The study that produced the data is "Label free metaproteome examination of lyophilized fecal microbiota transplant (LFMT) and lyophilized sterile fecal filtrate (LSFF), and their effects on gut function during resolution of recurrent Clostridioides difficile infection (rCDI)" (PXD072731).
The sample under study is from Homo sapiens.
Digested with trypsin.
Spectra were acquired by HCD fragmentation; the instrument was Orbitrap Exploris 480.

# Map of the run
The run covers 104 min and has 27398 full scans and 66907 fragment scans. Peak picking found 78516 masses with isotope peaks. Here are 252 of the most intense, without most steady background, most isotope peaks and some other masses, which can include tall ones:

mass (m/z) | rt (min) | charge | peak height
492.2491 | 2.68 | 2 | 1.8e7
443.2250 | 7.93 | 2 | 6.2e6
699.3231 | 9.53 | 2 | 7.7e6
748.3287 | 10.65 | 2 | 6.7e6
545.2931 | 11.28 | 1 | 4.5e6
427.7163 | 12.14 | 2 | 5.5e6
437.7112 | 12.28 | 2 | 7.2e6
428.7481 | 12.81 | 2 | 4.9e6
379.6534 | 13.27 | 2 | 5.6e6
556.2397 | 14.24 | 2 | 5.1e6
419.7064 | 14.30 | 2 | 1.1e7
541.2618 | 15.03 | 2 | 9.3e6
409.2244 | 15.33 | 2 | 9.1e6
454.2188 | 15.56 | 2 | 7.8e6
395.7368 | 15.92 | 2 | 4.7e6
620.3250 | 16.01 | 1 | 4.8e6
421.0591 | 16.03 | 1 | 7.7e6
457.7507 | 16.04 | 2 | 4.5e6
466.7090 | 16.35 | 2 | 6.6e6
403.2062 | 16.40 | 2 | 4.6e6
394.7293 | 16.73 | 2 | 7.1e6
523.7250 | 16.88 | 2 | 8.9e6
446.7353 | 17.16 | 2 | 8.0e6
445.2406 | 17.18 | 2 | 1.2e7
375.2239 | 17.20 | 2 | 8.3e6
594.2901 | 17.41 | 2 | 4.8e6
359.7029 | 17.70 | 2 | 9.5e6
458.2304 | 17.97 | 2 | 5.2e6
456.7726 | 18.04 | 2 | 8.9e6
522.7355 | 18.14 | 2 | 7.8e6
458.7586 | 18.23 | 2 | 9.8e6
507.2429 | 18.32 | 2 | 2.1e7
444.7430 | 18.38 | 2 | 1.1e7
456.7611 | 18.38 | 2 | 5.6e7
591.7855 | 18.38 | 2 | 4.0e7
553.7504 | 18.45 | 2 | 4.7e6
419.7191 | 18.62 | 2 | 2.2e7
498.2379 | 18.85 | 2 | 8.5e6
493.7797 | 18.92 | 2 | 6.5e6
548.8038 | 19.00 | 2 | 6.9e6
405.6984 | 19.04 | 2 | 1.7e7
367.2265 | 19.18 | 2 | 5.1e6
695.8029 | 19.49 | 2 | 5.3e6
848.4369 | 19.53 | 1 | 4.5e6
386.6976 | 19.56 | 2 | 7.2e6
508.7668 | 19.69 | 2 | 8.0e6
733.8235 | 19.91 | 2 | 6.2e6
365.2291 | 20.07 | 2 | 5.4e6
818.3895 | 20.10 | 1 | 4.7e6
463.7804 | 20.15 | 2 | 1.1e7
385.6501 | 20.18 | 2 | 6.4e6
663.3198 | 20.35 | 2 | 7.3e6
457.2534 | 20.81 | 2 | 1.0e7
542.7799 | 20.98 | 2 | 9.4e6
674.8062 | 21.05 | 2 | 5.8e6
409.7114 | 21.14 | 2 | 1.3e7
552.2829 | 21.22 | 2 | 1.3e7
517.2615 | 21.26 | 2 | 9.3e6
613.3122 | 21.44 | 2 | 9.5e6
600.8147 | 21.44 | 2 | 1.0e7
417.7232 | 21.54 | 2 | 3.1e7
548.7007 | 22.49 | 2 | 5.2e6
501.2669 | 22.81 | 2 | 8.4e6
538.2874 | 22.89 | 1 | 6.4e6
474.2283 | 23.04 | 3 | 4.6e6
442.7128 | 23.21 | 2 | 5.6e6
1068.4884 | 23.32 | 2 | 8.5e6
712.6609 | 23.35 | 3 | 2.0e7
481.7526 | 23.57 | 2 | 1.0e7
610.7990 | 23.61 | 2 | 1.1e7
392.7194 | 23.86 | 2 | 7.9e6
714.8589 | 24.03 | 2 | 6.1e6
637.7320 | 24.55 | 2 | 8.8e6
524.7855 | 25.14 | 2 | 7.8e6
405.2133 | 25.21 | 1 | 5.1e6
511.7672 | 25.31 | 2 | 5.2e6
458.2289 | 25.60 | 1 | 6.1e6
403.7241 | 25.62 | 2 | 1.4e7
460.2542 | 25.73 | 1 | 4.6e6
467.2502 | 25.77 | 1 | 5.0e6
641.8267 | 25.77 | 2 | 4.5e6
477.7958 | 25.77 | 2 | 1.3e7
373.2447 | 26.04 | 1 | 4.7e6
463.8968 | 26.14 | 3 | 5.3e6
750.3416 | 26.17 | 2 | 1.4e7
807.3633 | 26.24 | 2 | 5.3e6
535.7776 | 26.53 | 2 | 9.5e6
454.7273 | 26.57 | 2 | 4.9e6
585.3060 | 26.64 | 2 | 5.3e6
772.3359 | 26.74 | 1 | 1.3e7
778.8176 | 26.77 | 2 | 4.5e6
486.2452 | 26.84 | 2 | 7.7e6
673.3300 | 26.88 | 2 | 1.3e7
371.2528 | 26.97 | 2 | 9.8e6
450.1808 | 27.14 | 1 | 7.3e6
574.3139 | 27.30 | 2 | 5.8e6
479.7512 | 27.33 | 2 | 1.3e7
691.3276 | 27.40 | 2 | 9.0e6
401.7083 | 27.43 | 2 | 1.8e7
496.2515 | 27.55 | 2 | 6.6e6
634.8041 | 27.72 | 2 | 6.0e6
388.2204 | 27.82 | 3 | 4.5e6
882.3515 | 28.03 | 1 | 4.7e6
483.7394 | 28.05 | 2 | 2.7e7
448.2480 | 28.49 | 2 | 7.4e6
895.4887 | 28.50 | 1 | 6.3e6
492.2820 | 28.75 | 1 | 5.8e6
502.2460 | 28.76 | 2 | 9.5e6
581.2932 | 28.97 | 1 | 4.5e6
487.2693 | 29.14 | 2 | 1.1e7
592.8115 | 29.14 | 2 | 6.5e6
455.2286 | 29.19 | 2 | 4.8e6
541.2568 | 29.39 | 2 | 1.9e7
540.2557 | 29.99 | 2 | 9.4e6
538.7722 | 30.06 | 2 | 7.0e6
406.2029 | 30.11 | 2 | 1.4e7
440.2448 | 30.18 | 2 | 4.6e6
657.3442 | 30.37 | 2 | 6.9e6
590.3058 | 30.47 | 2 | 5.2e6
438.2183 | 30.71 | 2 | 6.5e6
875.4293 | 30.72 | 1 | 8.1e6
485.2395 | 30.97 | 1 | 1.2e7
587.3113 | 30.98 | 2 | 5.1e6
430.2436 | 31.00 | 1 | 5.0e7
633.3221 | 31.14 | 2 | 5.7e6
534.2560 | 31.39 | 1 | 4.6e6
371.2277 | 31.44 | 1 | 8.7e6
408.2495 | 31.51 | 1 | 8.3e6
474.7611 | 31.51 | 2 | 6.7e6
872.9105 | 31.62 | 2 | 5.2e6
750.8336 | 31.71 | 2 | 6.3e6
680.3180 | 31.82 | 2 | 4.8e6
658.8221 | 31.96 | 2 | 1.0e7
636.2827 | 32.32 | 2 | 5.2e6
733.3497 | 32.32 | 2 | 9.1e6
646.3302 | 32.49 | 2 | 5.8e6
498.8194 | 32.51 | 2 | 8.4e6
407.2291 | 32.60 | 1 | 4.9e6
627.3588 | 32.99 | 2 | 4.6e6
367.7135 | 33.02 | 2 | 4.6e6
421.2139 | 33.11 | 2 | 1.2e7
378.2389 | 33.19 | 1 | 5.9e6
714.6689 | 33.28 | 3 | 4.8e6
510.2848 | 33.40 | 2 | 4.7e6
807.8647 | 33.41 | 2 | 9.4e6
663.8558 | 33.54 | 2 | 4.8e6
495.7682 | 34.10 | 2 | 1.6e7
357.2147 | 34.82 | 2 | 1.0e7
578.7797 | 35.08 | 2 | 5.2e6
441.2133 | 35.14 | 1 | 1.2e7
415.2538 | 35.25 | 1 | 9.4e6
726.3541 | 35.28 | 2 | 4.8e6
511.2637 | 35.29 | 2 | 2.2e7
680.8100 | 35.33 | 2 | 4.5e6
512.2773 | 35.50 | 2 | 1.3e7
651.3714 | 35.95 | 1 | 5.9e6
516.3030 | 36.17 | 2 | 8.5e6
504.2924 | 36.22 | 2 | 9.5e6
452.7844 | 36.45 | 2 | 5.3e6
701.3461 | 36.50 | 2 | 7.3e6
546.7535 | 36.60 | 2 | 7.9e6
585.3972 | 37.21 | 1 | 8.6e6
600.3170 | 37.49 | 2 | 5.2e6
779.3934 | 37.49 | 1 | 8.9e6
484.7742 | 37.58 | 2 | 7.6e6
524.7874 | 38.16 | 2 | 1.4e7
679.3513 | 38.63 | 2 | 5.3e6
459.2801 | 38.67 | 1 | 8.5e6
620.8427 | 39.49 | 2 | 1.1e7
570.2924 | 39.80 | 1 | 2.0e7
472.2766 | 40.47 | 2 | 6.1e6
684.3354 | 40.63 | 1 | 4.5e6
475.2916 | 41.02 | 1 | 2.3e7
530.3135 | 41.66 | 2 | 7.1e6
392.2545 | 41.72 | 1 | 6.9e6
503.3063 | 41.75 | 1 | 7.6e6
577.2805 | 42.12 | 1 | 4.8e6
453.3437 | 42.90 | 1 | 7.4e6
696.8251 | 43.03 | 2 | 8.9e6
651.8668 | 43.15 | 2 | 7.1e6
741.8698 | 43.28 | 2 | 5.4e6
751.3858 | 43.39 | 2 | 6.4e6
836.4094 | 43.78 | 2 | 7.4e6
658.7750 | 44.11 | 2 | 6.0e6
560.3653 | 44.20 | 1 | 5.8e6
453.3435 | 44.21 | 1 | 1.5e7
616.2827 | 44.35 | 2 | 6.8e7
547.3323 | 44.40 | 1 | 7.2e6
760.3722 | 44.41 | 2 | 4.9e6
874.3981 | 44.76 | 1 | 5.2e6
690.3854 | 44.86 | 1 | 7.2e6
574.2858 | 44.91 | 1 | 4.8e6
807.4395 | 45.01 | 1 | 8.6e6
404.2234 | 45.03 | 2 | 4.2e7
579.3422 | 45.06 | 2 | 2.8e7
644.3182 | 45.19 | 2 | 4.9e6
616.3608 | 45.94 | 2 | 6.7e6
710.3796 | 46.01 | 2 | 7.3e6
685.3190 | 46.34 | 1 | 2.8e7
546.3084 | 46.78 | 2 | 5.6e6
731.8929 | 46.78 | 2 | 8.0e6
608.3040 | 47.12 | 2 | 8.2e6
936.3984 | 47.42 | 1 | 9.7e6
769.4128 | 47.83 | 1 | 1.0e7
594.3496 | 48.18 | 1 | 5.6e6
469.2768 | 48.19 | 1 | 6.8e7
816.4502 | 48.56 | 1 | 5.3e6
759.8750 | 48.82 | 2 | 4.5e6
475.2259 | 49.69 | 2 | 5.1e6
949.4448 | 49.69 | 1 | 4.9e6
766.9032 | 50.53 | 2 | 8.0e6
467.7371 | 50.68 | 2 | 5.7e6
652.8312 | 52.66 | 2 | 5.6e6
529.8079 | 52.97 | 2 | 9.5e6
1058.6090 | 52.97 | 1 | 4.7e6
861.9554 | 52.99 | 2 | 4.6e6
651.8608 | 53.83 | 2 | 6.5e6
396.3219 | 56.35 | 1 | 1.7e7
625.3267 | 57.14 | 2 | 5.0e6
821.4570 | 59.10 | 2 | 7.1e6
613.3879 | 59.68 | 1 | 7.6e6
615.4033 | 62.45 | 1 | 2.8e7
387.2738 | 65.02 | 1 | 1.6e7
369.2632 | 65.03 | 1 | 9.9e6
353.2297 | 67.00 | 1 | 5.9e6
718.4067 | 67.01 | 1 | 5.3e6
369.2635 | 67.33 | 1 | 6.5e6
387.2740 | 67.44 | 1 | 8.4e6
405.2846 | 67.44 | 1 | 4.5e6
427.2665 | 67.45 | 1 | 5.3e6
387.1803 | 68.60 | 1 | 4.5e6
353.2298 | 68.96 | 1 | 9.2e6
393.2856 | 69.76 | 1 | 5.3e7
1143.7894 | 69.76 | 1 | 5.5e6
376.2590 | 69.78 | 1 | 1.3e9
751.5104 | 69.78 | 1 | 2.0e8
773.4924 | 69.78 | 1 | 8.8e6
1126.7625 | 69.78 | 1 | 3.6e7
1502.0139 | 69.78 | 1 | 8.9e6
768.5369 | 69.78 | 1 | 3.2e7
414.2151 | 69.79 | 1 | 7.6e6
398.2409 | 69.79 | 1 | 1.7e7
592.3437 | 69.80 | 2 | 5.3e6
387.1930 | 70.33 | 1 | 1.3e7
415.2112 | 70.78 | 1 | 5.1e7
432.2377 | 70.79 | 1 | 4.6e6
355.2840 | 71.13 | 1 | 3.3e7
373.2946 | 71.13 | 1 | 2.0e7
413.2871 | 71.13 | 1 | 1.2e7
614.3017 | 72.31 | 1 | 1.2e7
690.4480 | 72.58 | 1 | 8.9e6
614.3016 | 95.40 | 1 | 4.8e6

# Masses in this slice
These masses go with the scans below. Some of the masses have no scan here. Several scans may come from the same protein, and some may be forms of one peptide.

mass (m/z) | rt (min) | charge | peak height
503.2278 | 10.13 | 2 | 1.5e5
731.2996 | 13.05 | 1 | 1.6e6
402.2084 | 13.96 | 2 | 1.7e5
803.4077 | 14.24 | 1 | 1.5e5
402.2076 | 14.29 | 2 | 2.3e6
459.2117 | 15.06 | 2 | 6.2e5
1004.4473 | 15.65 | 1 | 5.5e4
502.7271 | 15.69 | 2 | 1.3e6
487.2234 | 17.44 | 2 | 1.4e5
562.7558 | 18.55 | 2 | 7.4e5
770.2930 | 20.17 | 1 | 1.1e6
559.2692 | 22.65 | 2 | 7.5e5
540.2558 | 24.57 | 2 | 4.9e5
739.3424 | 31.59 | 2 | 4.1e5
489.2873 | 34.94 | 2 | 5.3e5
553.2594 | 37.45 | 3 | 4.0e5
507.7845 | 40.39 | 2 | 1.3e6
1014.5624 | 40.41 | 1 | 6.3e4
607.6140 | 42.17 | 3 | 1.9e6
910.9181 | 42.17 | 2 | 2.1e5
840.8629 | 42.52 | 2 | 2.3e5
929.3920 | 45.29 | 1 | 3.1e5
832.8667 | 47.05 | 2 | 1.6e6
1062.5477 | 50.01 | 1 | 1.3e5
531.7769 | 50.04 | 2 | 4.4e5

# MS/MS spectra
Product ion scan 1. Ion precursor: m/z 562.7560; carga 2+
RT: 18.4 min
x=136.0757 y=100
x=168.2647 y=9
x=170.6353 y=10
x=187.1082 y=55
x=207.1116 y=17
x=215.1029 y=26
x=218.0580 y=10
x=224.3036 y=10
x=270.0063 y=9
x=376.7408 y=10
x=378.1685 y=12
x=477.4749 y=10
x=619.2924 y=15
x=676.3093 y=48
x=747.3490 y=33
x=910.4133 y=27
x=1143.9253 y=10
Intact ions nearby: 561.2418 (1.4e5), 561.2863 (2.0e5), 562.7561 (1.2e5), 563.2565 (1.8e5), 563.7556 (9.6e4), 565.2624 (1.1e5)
Explained peaks: 619.2924: y5; 676.3093: y6 +G; 747.3490: y7 +A; 910.4133: y8 +Y; 215.1029: b2 +DV; 378.1685: b3 +Y; 187.1082: a2; 136.0757: imm(Y)
Peptide call: DVYAGPC(+57.02)SQK, probability 0.90
From: Dipeptidyl peptidase 4 (DPP4, P27487)

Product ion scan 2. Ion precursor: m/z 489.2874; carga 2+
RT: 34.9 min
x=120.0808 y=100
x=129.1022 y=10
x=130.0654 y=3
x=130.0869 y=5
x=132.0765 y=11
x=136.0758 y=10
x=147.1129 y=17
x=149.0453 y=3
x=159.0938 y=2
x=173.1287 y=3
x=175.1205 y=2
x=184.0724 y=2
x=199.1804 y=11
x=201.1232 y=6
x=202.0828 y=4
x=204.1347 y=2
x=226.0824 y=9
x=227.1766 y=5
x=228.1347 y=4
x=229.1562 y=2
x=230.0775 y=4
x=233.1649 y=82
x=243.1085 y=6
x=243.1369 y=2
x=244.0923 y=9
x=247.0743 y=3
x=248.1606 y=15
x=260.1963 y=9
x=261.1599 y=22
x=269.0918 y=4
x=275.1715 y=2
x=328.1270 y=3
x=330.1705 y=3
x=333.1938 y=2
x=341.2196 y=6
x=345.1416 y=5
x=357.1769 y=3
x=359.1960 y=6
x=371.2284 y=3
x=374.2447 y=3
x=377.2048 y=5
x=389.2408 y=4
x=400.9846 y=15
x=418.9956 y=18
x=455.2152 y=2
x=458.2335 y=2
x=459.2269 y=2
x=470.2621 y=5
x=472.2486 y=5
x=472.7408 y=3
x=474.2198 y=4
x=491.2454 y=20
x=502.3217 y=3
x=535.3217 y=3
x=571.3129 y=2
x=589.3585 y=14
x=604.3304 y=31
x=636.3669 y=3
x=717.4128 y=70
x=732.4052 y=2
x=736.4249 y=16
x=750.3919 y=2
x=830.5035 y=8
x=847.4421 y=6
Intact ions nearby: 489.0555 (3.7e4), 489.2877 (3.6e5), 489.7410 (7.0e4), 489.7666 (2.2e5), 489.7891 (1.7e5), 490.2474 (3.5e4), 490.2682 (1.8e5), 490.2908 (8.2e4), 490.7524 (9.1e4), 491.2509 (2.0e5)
Explained peaks: 147.1129: y1 +K; 248.1606: y2 +T; 377.2048: y3 +E; 491.2454: y4 +N; 604.3304: y5 +L; 717.4128: y6 +I; 830.5035: y7 +I; 261.1599: b2 +FI; 374.2447: b3 +I; 129.1022: y1-H2O; 130.0869: y1-NH3; 359.1960: y3-H2O; 474.2198: y4-NH3; 233.1649: a2; 199.1804: II-CO internal; 226.0824: NE-H2O internal; 227.1766: II internal; 228.1347: LN internal; 244.0923: NE internal; 341.2196: ILN internal; 345.1416: NET internal; 357.1769: LNE internal; 470.2621: ILNE internal; 120.0808: imm(F)
Peptide call: FIILNETK, probability 0.99
From: Dipeptidyl peptidase 4 (DPP4, P27487)

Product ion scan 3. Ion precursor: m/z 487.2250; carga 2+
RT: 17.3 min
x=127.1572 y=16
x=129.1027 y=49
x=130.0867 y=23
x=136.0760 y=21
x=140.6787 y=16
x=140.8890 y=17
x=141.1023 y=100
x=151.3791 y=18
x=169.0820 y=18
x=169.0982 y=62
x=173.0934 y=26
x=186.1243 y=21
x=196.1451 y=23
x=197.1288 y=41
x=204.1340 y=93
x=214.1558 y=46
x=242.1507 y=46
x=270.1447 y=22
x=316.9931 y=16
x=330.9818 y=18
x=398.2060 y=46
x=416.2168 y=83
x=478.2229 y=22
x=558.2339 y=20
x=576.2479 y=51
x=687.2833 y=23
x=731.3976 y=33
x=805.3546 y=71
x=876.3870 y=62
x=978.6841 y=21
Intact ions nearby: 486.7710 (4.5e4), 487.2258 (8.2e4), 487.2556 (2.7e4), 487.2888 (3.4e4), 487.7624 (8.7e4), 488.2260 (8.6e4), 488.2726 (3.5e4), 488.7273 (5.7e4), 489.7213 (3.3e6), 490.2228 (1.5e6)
Explained peaks: 204.1340: y2 +GK; 416.2168: y4 +PD; 576.2479: y5 +C(+57.02); 805.3546: y7 +TQ; 876.3870: y8 +A; 169.0982: b2 +PA; 270.1447: b3 +T; 398.2060: b4 +Q; 558.2339: b5 +C(+57.02); 129.1027: y1-H2O; 130.0867: y1-NH3; 186.1243: y2-H2O; 687.2833: y6-NH3; 141.1023: a2; 242.1507: a3; 478.2229: parent-H2O 2+; 173.0934: AT internal
Peptide call: PATQC(+57.02)PDGK, probability 0.99
From: Immunoglobulin alpha-2 heavy chain (P0DOX2) (or a close relative)

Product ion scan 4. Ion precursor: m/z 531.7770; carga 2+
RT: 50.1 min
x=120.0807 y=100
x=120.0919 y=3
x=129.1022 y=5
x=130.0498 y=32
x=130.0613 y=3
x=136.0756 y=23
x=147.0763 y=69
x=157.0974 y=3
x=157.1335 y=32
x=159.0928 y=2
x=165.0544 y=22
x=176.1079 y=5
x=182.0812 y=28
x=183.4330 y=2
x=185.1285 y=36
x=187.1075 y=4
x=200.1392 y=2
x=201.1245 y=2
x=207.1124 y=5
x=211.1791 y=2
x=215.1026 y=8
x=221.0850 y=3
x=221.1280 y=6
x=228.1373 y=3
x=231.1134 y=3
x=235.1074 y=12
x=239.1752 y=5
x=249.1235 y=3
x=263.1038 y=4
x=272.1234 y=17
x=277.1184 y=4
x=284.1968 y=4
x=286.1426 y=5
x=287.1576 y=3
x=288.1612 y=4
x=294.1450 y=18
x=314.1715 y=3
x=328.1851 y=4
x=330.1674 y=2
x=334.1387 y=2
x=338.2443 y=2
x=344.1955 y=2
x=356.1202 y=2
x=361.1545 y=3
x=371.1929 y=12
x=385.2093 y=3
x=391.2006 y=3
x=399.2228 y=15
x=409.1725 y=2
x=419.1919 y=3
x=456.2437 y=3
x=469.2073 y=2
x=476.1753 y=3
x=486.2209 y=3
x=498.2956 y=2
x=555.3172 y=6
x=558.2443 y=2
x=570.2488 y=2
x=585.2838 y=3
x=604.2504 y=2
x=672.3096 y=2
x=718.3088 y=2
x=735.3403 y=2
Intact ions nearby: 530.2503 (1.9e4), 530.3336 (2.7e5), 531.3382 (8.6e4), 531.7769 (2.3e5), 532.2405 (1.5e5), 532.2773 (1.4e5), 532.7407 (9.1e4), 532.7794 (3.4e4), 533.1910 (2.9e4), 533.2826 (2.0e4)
Explained peaks: 147.0763: y1 +Q; 294.1450: y2 +F; 409.1725: y3 +D; 185.1285: b2 +AL; 284.1968: b3 +V; 399.2228: b4 +D; 498.2956: b5 +V; 555.3172: b6 +G; 130.0498: y1-NH3; 277.1184: y2-NH3; 157.1335: a2; 129.1022: VG-CO internal; 157.0974: VG internal; 187.1075: VD-CO internal; 215.1026: VD internal; 235.1074: DF-CO internal; 263.1038: DF internal; 272.1234: DVG internal; 314.1715: VDV internal; 328.1851: LVD internal; 371.1929: VDVG internal; 419.1919: GVDF internal; 120.0807: imm(F)
Peptide call: ALVDVGVDFQ, probability 0.99
From: Dipeptidyl peptidase 4 (DPP4, P27487)

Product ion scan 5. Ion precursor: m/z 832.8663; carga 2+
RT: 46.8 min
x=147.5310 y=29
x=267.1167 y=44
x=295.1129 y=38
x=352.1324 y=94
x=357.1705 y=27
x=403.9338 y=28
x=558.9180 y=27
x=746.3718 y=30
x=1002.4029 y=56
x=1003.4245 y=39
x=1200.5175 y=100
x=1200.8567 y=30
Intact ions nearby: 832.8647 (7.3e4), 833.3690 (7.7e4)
Explained peaks: 1002.4029: y8; 1200.5175: y10 +PT; 295.1129: b2 +YM; 352.1324: b3 +G; 267.1167: a2
Peptide call: YMGLPTPEDNLDHY, probability 0.90
From: Dipeptidyl peptidase 4 (DPP4, P27487)

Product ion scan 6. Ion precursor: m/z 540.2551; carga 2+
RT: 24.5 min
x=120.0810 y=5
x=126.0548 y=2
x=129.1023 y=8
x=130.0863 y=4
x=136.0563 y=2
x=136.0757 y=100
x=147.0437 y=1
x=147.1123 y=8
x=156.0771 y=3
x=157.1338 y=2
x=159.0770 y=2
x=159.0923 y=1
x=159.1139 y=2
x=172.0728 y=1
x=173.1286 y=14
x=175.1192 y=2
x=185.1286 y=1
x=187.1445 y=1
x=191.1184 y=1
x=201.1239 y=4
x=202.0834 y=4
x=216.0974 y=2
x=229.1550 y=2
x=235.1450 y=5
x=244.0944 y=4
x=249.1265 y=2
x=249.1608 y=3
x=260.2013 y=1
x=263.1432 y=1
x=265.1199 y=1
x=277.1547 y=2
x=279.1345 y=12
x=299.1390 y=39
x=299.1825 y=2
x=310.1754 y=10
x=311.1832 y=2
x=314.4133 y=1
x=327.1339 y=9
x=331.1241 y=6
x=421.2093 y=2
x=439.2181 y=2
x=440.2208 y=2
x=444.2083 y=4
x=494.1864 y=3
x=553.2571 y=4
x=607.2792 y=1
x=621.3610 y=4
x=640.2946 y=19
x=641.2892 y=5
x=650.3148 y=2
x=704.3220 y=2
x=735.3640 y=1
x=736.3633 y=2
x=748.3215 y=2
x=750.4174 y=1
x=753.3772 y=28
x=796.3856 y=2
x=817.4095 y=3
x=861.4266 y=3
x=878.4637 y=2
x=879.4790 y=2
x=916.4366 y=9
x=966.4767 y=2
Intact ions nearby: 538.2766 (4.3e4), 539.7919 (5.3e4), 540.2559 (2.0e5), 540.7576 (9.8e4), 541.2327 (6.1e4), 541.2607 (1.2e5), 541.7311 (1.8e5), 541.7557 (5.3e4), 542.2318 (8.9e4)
Explained peaks: 147.1123: y1 +K; 310.1754: y2 +Y; 439.2181: y3 +E; 553.2571: y4 +N; 640.2946: y5 +S; 753.3772: y6 +I; 916.4366: y7 +Y; 327.1339: b2 +YY; 440.2208: b3 +I; 641.2892: b5 +SN; 129.1023: y1-H2O; 130.0863: y1-NH3; 421.2093: y3-H2O; 735.3640: y6-H2O; 299.1390: a2; 173.1286: IS-CO internal; 201.1239: IS internal; 202.0834: SN internal; 216.0974: NE-CO internal; 244.0944: NE internal; 249.1608: YI-CO internal; 277.1547: YI internal; 331.1241: SNE internal; 444.2083: ISNE internal; 494.1864: SNEY internal; 136.0757: imm(Y)
Peptide call: YYISNEYK, probability 0.99
From: Dipeptidyl peptidase 4 (DPP4, P27487)

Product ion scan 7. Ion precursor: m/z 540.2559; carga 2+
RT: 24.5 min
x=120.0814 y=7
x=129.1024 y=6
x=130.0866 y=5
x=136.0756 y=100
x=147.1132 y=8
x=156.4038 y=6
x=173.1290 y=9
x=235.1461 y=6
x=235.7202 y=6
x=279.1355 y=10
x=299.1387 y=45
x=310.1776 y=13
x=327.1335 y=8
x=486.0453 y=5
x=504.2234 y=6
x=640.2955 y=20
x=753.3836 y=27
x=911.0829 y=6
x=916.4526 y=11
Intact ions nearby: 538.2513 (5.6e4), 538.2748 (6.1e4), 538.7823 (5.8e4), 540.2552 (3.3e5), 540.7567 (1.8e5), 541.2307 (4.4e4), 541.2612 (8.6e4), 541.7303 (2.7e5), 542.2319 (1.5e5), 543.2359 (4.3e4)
Same precursor as scan 6 and at about the same time. The peaks in common include that scan's b2, y1, y2, y5, y6 and y7.
Explained peaks: 147.1132: y1 +K; 310.1776: y2 +Y; 640.2955: y5 +SNE; 753.3836: y6 +I; 916.4526: y7 +Y; 327.1335: b2 +YY; 129.1024: y1-H2O; 130.0866: y1-NH3; 299.1387: a2; 136.0756: imm(Y)
Peptide call: YYISNEYK, probability 0.99
From: Dipeptidyl peptidase 4 (DPP4, P27487)

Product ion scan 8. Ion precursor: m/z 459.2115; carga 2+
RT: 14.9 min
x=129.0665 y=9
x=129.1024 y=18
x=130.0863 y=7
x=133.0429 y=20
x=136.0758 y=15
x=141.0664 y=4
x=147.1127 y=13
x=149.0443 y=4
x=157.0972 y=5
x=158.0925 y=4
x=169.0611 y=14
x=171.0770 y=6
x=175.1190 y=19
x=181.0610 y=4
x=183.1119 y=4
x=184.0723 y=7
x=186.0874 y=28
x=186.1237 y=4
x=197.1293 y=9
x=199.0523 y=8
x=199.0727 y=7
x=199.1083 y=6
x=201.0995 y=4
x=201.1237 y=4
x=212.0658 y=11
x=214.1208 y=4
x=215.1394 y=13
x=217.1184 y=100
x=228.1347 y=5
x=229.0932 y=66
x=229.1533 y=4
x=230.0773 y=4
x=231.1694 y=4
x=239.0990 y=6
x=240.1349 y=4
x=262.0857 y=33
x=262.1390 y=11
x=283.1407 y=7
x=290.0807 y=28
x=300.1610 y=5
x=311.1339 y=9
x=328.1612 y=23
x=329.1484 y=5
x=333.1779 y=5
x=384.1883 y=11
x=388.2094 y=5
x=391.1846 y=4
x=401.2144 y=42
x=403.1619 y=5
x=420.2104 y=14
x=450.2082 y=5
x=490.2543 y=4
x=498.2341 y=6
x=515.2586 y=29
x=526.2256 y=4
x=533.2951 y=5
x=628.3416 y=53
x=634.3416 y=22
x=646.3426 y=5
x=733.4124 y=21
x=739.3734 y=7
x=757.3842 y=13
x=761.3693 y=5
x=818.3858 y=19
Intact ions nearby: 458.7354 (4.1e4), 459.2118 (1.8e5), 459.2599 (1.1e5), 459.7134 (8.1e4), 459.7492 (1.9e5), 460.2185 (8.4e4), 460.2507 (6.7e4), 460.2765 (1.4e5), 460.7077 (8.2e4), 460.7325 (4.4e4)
Explained peaks: 175.1190: y1 +R; 401.2144: y3 +PE; 515.2586: y4 +N; 628.3416: y5 +L; 757.3842: y6 +E; 290.0807: b2 +C(+57.02)E; 403.1619: b3 +L; 158.0925: y1-NH3; 384.1883: y3-NH3; 498.2341: y4-NH3; 739.3734: y6-H2O; 133.0429: a1; 262.0857: a2; 450.2082: parent-H2O 2+
Peptide call: C(+57.02)ELNPER, probability 0.99
From: Dipeptidyl peptidase 4 (DPP4, P27487)

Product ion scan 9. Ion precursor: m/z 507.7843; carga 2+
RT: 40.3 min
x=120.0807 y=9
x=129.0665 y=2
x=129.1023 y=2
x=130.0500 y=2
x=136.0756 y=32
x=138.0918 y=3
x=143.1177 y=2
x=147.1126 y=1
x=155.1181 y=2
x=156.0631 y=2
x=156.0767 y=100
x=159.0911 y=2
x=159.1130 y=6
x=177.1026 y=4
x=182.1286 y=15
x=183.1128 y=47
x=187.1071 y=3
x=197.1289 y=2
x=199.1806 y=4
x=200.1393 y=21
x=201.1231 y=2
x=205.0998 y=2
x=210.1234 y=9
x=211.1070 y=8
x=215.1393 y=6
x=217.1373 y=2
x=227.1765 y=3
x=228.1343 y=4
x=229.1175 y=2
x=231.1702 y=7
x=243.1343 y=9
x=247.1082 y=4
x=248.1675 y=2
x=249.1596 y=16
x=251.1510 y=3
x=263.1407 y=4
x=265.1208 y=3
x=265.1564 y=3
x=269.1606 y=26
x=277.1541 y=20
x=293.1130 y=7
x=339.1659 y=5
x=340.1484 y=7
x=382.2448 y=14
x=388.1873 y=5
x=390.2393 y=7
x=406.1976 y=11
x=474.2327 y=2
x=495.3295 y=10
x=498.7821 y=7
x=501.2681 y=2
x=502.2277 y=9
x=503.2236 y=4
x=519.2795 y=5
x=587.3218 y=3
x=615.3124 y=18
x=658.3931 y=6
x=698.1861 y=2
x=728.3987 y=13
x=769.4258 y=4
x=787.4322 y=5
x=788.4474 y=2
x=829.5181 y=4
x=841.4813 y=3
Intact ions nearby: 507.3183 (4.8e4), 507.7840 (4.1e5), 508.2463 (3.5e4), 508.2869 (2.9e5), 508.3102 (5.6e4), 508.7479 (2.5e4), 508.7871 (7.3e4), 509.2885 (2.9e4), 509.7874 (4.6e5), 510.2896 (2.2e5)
Explained peaks: 156.0767: y1 +H; 269.1606: y2 +I; 382.2448: y3 +L; 495.3295: y4 +L; 248.1675: y4 2+; 658.3931: y5 +Y; 787.4322: y6 +E; 228.1343: b2 +QV; 251.1510: y2-H2O; 769.4258: y6-H2O; 210.1234: b2-H2O; 211.1070: b2-NH3; 339.1659: b3-H2O; 340.1484: b3-NH3; 502.2277: b4-H2O; 615.3124: b5-H2O; 728.3987: b6-H2O; 841.4813: b7-H2O; 200.1393: a2; 498.7821: parent-H2O 2+; 199.1806: LL-CO internal; 201.1231: VE-CO internal; 227.1765: LL internal; 229.1175: VE internal; 249.1596: YL-CO internal; 265.1208: EY-CO internal; 277.1541: YL internal; 293.1130: EY internal; 388.1873: EYL-H2O internal; 390.2393: YLL internal; 406.1976: EYL internal; 519.2795: EYLL internal; 136.0756: imm(Y)
Peptide call: QVEYLLIH, probability 0.99
From: Dipeptidyl peptidase 4 (DPP4, P27487)

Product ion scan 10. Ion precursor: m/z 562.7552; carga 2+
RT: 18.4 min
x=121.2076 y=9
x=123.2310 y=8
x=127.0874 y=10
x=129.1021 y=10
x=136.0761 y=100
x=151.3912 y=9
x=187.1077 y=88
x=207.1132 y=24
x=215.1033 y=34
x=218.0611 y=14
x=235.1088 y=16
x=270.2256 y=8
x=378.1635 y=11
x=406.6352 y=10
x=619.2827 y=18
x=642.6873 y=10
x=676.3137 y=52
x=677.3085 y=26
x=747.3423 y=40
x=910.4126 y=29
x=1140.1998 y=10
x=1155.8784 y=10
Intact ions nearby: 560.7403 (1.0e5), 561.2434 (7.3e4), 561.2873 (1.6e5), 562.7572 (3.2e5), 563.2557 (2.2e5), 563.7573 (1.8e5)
Same precursor as scan 1 and at about the same time. Shared peaks include that scan's b2, b3, y5, y6, y7 and y8.
Explained peaks: 619.2827: y5; 676.3137: y6 +G; 747.3423: y7 +A; 910.4126: y8 +Y; 215.1033: b2 +DV; 378.1635: b3 +Y; 129.1021: y1-H2O; 187.1077: a2; 207.1132: YA-CO internal; 235.1088: YA internal; 136.0761: imm(Y)
Peptide call: DVYAGPC(+57.02)SQK, probability 0.85
From: Dipeptidyl peptidase 4 (DPP4, P27487)

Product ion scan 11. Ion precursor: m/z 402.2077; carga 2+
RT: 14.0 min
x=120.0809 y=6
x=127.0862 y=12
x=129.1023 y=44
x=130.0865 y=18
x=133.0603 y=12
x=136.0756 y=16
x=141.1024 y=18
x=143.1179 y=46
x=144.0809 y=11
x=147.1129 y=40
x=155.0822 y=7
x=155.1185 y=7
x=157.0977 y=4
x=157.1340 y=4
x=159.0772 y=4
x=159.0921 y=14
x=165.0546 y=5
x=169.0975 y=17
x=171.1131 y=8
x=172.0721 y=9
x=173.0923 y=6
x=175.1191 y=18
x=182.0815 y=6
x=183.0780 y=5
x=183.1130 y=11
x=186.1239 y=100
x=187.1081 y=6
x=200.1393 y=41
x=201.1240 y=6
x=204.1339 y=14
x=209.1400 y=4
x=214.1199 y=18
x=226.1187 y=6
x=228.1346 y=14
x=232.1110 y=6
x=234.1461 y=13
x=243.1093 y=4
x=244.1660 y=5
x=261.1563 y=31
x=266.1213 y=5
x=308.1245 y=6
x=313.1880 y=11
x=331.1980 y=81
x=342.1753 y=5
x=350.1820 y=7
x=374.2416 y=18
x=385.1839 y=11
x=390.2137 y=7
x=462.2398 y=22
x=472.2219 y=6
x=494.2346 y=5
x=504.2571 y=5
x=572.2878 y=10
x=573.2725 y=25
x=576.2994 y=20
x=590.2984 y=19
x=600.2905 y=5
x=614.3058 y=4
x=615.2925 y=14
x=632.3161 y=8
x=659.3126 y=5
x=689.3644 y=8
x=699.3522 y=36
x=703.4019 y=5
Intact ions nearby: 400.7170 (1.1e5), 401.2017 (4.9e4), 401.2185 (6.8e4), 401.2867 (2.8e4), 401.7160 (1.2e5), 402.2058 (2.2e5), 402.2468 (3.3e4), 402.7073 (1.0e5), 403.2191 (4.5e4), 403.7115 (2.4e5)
Explained peaks: 147.1129: y1 +K; 234.1461: y2 +S; 331.1980: y3 +P; 462.2398: y4 +M; 590.2984: y5 +Q; 689.3644: y6 +V; 214.1199: b2 +NV; 342.1753: b3 +Q; 129.1023: y1-H2O; 130.0865: y1-NH3; 313.1880: y3-H2O; 572.2878: y5-H2O; 573.2725: y5-NH3; 186.1239: a2
Peptide call: NVQMPSK, probability 0.99
From: Dipeptidyl peptidase 4 (DPP4, P27487)

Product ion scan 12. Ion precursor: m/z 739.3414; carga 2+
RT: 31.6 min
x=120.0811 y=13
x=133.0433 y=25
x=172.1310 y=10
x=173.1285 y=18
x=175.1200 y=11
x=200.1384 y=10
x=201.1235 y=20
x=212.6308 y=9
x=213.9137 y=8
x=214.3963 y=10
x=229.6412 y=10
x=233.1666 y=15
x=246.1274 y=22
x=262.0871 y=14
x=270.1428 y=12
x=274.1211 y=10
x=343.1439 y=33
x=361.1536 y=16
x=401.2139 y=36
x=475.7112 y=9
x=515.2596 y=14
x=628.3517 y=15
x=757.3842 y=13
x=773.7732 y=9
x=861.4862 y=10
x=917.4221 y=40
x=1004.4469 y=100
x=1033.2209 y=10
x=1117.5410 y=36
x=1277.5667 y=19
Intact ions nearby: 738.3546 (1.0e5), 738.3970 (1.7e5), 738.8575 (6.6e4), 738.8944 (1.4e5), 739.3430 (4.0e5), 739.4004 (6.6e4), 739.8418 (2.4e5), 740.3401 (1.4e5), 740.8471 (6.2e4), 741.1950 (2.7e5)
Compared with scan 8, this peptide measures about 560.26 Da heavier. Recurring here: that scan's y1, y3, y4, y5 and y6.
Explained peaks: 175.1200: y1 +R; 401.2139: y3 +PE; 515.2596: y4 +N; 628.3517: y5 +L; 757.3842: y6 +E; 917.4221: y7 +C(+57.02); 1004.4469: y8 +S; 1117.5410: y9 +L; 1277.5667: y10 +C(+57.02); 201.1235: b2 +VT; 361.1536: b3 +C(+57.02); 343.1439: b3-H2O; 173.1285: a2; 246.1274: C(+57.02)L-CO internal; 262.0871: TC(+57.02) internal; 274.1211: C(+57.02)L internal; 133.0433: imm(C(cam))
Peptide call: VTC(+57.02)LSC(+57.02)ELNPER, probability 0.99
From: Dipeptidyl peptidase 4 (DPP4, P27487)

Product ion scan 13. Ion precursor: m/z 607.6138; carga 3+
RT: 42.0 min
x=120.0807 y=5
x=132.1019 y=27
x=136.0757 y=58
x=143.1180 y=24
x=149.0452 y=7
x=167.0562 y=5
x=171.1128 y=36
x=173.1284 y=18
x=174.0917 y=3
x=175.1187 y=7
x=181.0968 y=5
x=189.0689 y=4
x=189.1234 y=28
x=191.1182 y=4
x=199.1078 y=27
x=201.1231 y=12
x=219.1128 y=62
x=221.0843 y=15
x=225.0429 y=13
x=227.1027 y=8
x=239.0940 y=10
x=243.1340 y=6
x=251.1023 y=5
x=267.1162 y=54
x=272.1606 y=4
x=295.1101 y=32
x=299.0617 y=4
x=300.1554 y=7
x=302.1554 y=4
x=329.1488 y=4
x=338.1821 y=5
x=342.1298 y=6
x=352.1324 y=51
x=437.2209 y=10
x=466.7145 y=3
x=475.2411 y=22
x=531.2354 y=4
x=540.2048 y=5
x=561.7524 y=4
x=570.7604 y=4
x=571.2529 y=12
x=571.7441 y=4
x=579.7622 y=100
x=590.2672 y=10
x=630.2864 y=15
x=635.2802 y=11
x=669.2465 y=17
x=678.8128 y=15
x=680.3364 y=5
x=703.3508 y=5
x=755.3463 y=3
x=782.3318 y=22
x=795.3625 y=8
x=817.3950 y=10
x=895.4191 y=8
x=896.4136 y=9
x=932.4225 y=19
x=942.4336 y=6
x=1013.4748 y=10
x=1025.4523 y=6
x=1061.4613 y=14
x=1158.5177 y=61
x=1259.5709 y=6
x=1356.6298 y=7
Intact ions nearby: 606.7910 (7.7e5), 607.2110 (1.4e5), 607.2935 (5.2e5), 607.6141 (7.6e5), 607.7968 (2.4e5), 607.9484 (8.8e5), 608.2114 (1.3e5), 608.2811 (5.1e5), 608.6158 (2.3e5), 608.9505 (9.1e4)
Compared with scan 5, this peptide measures about 156.10 Da heavier. Recurring here: scan 5's b2 and b3. Moved by the same mass: scan 5's y8 to 1158.5177 (y9 here), y10 to 1356.6298 (y11 here).
Explained peaks: 175.1187: y1 +R; 338.1821: y2 +Y; 475.2411: y3 +H; 590.2672: y4 +D; 703.3508: y5 +L; 817.3950: y6 +N; 932.4225: y7 +D; 466.7145: y7 2+; 1061.4613: y8 +E; 531.2354: y8 2+; 1158.5177: y9 +P; 579.7622: y9 2+; 1259.5709: y10 +T; 630.2864: y10 2+; 1356.6298: y11 +P; 678.8128: y11 2+; 295.1101: b2 +YM; 352.1324: b3 +G; 570.7604: y9-H2O 2+; 571.2529: y9-NH3 2+; 755.3463: y13-NH3 2+; 267.1162: a2; 143.1180: GL-CO internal; 171.1128: GL internal; 181.0968: PT-H2O internal; 189.0689: MG internal; 199.1078: PT internal; 227.1027: PE internal; 302.1554: MGL internal; 342.1298: PED internal; 136.0757: imm(Y)
Peptide call: YMGLPTPEDNLDHYR, probability 0.99
From: Dipeptidyl peptidase 4 (DPP4, P27487)

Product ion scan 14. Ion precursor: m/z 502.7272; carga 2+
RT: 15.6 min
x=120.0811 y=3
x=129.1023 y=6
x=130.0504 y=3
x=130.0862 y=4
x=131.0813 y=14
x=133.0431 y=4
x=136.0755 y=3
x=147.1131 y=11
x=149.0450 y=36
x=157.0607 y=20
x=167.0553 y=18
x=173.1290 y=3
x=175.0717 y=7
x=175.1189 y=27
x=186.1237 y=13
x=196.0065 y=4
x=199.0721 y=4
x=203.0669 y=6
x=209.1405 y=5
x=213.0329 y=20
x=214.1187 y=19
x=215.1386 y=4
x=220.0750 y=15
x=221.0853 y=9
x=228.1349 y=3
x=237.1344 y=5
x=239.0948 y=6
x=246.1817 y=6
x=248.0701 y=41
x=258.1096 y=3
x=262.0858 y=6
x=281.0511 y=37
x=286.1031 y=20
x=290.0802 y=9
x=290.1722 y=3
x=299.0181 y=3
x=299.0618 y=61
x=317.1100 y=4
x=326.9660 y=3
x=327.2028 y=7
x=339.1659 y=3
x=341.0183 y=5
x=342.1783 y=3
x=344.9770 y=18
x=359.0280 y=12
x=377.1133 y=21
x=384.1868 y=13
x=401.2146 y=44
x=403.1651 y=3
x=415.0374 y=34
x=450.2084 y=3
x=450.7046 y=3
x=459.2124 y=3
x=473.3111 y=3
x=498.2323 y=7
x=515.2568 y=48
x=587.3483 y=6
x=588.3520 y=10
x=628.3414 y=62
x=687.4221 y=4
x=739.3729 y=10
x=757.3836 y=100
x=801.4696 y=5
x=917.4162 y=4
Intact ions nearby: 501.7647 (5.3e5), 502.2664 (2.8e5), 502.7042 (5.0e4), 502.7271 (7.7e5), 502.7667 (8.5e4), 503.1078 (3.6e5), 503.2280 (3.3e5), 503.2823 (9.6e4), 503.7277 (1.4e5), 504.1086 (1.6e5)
Relative to scan 8, this peptide measures about 87.03 Da heavier. The peaks in common include scan 8's y1, y3, y4, y5 and y6. Moved by the same mass: scan 8's b2 to 377.1133 (b3 here).
Explained peaks: 175.1189: y1 +R; 401.2146: y3 +PE; 515.2568: y4 +N; 628.3414: y5 +L; 757.3836: y6 +E; 917.4162: y7 +C(+57.02); 459.2124: y7 2+; 248.0701: b2 +SC(+57.02); 377.1133: b3 +E; 384.1868: y3-NH3; 498.2323: y4-NH3; 739.3729: y6-H2O; 450.2084: y7-H2O 2+; 220.0750: a2; 228.1349: LN internal; 262.0858: C(+57.02)E-CO internal; 290.0802: C(+57.02)E internal; 403.1651: C(+57.02)EL internal; 133.0431: imm(C(cam))
Peptide call: SC(+57.02)ELNPER, probability 0.99
From: Dipeptidyl peptidase 4 (DPP4, P27487)

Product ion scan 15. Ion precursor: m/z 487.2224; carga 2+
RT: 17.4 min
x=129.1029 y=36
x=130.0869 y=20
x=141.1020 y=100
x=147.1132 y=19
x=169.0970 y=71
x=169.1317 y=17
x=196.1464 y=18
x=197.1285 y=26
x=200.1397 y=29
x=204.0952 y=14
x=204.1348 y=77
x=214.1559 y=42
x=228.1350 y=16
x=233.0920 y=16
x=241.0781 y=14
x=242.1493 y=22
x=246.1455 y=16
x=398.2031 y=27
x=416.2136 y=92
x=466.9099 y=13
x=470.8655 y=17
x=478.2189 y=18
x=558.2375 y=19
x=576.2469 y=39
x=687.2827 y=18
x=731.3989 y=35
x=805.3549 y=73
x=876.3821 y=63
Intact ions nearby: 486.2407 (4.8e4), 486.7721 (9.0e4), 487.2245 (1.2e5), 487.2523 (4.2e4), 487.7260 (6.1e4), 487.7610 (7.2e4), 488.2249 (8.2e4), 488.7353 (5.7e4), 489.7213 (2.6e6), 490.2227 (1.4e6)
Same precursor as scan 3 and at about the same time. The peaks in common include that scan's b2, b4, b5, y2, y4, y5, y7 and y8.
Explained peaks: 147.1132: y1 +K; 204.1348: y2 +G; 416.2136: y4 +PD; 576.2469: y5 +C(+57.02); 805.3549: y7 +TQ; 876.3821: y8 +A; 169.0970: b2 +PA; 398.2031: b4 +TQ; 558.2375: b5 +C(+57.02); 129.1029: y1-H2O; 130.0869: y1-NH3; 687.2827: y6-NH3; 141.1020: a2; 242.1493: a3; 478.2189: parent-H2O 2+
Peptide call: PATQC(+57.02)PDGK, probability 0.99
From: Immunoglobulin alpha-2 heavy chain (P0DOX2) (or a close relative)

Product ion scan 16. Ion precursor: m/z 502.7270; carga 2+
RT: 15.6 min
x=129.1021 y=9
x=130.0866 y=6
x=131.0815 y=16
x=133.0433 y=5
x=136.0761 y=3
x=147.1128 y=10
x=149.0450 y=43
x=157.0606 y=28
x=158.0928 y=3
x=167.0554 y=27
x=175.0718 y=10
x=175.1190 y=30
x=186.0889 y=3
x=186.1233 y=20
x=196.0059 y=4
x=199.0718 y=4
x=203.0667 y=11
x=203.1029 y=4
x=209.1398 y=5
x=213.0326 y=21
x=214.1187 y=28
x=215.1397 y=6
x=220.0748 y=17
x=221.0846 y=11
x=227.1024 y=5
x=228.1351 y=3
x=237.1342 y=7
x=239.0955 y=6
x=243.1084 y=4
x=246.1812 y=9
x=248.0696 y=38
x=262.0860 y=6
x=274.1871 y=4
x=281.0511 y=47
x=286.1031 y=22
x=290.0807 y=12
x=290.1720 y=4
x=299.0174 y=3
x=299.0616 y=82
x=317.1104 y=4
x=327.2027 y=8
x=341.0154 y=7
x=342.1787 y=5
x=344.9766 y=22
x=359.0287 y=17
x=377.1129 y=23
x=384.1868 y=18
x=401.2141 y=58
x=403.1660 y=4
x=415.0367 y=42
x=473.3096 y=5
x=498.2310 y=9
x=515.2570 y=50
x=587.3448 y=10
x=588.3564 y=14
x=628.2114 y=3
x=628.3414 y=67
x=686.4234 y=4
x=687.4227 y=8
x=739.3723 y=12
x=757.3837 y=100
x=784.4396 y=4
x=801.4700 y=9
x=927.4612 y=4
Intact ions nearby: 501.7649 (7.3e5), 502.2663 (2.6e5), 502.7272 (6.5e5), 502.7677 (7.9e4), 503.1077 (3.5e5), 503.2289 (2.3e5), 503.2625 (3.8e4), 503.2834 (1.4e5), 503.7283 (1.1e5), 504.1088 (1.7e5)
Same precursor as scan 14 and at about the same time. Shared peaks include scan 14's b2, b3, y1, y3, y4, y5 and y6.
Explained peaks: 175.1190: y1 +R; 401.2141: y3 +PE; 515.2570: y4 +N; 628.3414: y5 +L; 757.3837: y6 +E; 248.0696: b2 +SC(+57.02); 377.1129: b3 +E; 158.0928: y1-NH3; 384.1868: y3-NH3; 498.2310: y4-NH3; 739.3723: y6-H2O; 220.0748: a2; 403.1660: C(+57.02)EL internal; 133.0433: imm(C(cam))
Peptide call: SC(+57.02)ELNPER, probability 0.99
From: Dipeptidyl peptidase 4 (DPP4, P27487)

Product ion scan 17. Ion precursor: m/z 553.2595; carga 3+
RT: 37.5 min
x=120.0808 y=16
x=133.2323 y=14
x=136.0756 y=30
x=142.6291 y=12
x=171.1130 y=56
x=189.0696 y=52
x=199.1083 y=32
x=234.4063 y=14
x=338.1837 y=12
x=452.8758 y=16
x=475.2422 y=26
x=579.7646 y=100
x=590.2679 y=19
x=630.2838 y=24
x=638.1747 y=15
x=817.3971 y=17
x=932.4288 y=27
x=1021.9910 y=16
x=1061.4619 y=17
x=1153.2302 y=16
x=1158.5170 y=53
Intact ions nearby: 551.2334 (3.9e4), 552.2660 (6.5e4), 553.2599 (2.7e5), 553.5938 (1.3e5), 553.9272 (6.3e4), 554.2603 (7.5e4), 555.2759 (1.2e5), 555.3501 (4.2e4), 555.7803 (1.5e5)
Compared with scan 13, the neutral mass is about 163.06 Da lighter. The peaks in common include that scan's y3, y4, y6, y7, y8, y9, y9 2+ and y10 2+. Shifted by that mass: scan 13's b3 to 189.0696 (b2 here).
Explained peaks: 338.1837: y2 +YR; 475.2422: y3 +H; 590.2679: y4 +D; 817.3971: y6 +NL; 932.4288: y7 +D; 1061.4619: y8 +E; 1158.5170: y9 +P; 579.7646: y9 2+; 630.2838: y10 2+ +T; 452.8758: y11 3+ +P; 189.0696: b2 +MG; 171.1130: GL internal; 199.1083: PT internal; 136.0756: imm(Y)
Peptide call: MGLPTPEDNLDHYR, probability 0.99
From: Dipeptidyl peptidase 4 (DPP4, P27487)

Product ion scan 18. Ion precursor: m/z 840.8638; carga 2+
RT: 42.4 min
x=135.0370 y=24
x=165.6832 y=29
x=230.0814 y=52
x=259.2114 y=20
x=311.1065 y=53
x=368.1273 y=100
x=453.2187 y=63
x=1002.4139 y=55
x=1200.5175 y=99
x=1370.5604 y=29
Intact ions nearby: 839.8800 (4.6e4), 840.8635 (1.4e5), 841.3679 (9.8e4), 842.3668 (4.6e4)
Relative to scan 5, the neutral mass is about 15.99 Da heavier. Recurring here: that scan's y8 and y10. Shifted by that mass: scan 5's b2 to 311.1065, b3 to 368.1273.
Explained peaks: 1002.4139: y8; 1200.5175: y10 +PT; 311.1065: b2 +YM(+15.99); 368.1273: b3 +G
Peptide call: YM(+15.99)GLPTPEDNLDHY, probability 0.90
From: Dipeptidyl peptidase 4 (DPP4, P27487)

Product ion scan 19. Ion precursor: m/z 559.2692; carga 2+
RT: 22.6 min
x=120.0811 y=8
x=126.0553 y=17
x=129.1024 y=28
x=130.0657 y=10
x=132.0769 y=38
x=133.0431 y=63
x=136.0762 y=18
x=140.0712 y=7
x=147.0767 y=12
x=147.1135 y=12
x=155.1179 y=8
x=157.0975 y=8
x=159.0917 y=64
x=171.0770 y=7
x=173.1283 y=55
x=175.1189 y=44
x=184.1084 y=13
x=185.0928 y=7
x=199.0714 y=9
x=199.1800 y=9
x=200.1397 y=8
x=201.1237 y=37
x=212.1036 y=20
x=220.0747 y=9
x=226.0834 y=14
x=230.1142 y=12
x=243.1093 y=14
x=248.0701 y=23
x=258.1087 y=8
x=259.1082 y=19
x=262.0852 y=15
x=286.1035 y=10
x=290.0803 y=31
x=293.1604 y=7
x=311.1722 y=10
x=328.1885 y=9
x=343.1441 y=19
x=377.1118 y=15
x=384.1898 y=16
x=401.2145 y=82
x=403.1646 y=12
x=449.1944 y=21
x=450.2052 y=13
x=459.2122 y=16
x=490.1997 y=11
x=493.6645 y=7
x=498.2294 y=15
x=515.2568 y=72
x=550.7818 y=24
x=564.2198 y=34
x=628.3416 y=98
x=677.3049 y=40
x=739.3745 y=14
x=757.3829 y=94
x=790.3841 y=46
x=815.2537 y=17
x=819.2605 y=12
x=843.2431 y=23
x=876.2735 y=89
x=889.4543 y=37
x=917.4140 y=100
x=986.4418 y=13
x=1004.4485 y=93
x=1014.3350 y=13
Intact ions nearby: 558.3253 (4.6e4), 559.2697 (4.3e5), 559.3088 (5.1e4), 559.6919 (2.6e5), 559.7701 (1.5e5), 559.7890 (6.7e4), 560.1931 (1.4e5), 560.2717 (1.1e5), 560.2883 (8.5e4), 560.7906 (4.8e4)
Against scan 14, the neutral mass is about 113.08 Da heavier. Shared peaks include that scan's y1, y3, y4, y5, y6, y7 and y7 2+. Moved by the same mass: that scan's b3 to 490.1997 (b4 here).
Explained peaks: 175.1189: y1 +R; 401.2145: y3 +PE; 515.2568: y4 +N; 628.3416: y5 +L; 757.3829: y6 +E; 917.4140: y7 +C(+57.02); 459.2122: y7 2+; 1004.4485: y8 +S; 201.1237: b2 +LS; 490.1997: b4 +C(+57.02)E; 384.1898: y3-NH3; 498.2294: y4-NH3; 739.3745: y6-H2O; 450.2052: y7-H2O 2+; 986.4418: y8-H2O; 343.1441: b3-H2O; 173.1283: a2; 184.1084: NP-CO internal; 212.1036: NP internal; 220.0747: SC(+57.02)-CO internal; 248.0701: SC(+57.02) internal; 262.0852: C(+57.02)E-CO internal; 290.0803: C(+57.02)E internal; 377.1118: SC(+57.02)E internal; 403.1646: C(+57.02)EL internal; 133.0431: imm(C(cam))
Peptide call: LSC(+57.02)ELNPER, probability 0.99
From: Dipeptidyl peptidase 4 (DPP4, P27487)

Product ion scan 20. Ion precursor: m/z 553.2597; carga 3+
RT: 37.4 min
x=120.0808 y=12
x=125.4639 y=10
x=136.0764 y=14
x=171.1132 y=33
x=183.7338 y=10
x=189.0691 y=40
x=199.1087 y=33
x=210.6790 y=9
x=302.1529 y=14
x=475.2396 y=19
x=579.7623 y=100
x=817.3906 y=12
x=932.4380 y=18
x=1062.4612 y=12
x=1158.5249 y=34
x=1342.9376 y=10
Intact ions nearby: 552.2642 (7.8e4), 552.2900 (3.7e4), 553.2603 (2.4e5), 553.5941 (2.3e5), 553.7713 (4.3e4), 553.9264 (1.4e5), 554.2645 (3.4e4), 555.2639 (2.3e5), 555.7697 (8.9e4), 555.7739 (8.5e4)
The same precursor as scan 17 and at about the same time. Shared peaks include that scan's b2, y3, y6, y7, y9 and y9 2+.
Explained peaks: 475.2396: y3 +HYR; 817.3906: y6 +NLD; 932.4380: y7 +D; 1158.5249: y9 +PE; 579.7623: y9 2+; 189.0691: b2 +MG; 302.1529: b3 +L; 171.1132: GL internal; 199.1087: PT internal; 136.0764: imm(Y)
Peptide call: MGLPTPEDNLDHYR, probability 0.90
From: Dipeptidyl peptidase 4 (DPP4, P27487)

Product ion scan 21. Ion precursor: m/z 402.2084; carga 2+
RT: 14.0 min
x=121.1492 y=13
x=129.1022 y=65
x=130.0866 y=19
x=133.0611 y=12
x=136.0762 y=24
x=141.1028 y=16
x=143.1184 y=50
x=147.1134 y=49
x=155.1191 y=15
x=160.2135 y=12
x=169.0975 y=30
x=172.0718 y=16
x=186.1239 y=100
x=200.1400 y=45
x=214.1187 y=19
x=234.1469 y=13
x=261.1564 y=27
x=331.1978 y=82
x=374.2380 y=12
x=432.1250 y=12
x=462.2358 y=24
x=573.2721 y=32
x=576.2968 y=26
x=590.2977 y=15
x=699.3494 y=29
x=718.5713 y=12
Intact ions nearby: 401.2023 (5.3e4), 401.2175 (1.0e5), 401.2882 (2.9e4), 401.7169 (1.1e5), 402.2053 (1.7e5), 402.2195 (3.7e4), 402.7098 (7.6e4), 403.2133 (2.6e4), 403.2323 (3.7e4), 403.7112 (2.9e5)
The same precursor as scan 11 and at about the same time. The peaks in common include that scan's b2, y1, y2, y3, y4 and y5.
Explained peaks: 147.1134: y1 +K; 234.1469: y2 +S; 331.1978: y3 +P; 462.2358: y4 +M; 590.2977: y5 +Q; 214.1187: b2 +NV; 129.1022: y1-H2O; 130.0866: y1-NH3; 573.2721: y5-NH3; 186.1239: a2
Peptide call: NVQMPSK, probability 0.99
From: Dipeptidyl peptidase 4 (DPP4, P27487)

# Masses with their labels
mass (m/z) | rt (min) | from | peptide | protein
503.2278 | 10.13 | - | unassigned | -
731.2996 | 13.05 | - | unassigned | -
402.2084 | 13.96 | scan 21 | NVQMPSK | DPP4
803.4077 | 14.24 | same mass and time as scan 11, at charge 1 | NVQMPSK | DPP4
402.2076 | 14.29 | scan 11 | NVQMPSK | DPP4
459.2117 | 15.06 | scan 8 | C(+57.02)ELNPER | DPP4
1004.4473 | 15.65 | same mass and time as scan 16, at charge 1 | SC(+57.02)ELNPER | DPP4
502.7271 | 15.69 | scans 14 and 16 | SC(+57.02)ELNPER | DPP4
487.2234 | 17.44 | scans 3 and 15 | PATQC(+57.02)PDGK | Immunoglobulin alpha-2 heavy chain (P0DOX2) (or a close relative)
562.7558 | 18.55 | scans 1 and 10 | DVYAGPC(+57.02)SQK | DPP4
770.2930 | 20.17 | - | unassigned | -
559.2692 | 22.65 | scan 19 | LSC(+57.02)ELNPER | DPP4
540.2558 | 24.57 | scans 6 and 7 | YYISNEYK | DPP4
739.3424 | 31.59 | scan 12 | VTC(+57.02)LSC(+57.02)ELNPER | DPP4
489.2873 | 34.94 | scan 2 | FIILNETK | DPP4
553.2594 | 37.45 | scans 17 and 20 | MGLPTPEDNLDHYR | DPP4
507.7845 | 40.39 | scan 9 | QVEYLLIH | DPP4
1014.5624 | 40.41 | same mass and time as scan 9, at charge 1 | QVEYLLIH | DPP4
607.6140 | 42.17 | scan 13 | YMGLPTPEDNLDHYR | DPP4
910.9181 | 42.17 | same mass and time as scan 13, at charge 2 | YMGLPTPEDNLDHYR | DPP4
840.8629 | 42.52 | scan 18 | YM(+15.99)GLPTPEDNLDHY | DPP4
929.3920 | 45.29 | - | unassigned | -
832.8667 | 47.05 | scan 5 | YMGLPTPEDNLDHY | DPP4
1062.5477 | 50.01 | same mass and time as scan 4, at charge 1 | ALVDVGVDFQ | DPP4
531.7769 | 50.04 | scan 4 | ALVDVGVDFQ | DPP4

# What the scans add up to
- Scans 1, 2, 4, 5, 6, 7, 8, 9, 10, 11, 12, 13, 14, 16, 17, 18, 19, 20 and 21: 13 peptides of Dipeptidyl peptidase 4 (DPP4, P27487). These scans cover residues 416-423, 442-453, 506-512, 516-523, 545-554, 670-684, 697-704 and 722-731 of its 766 residues.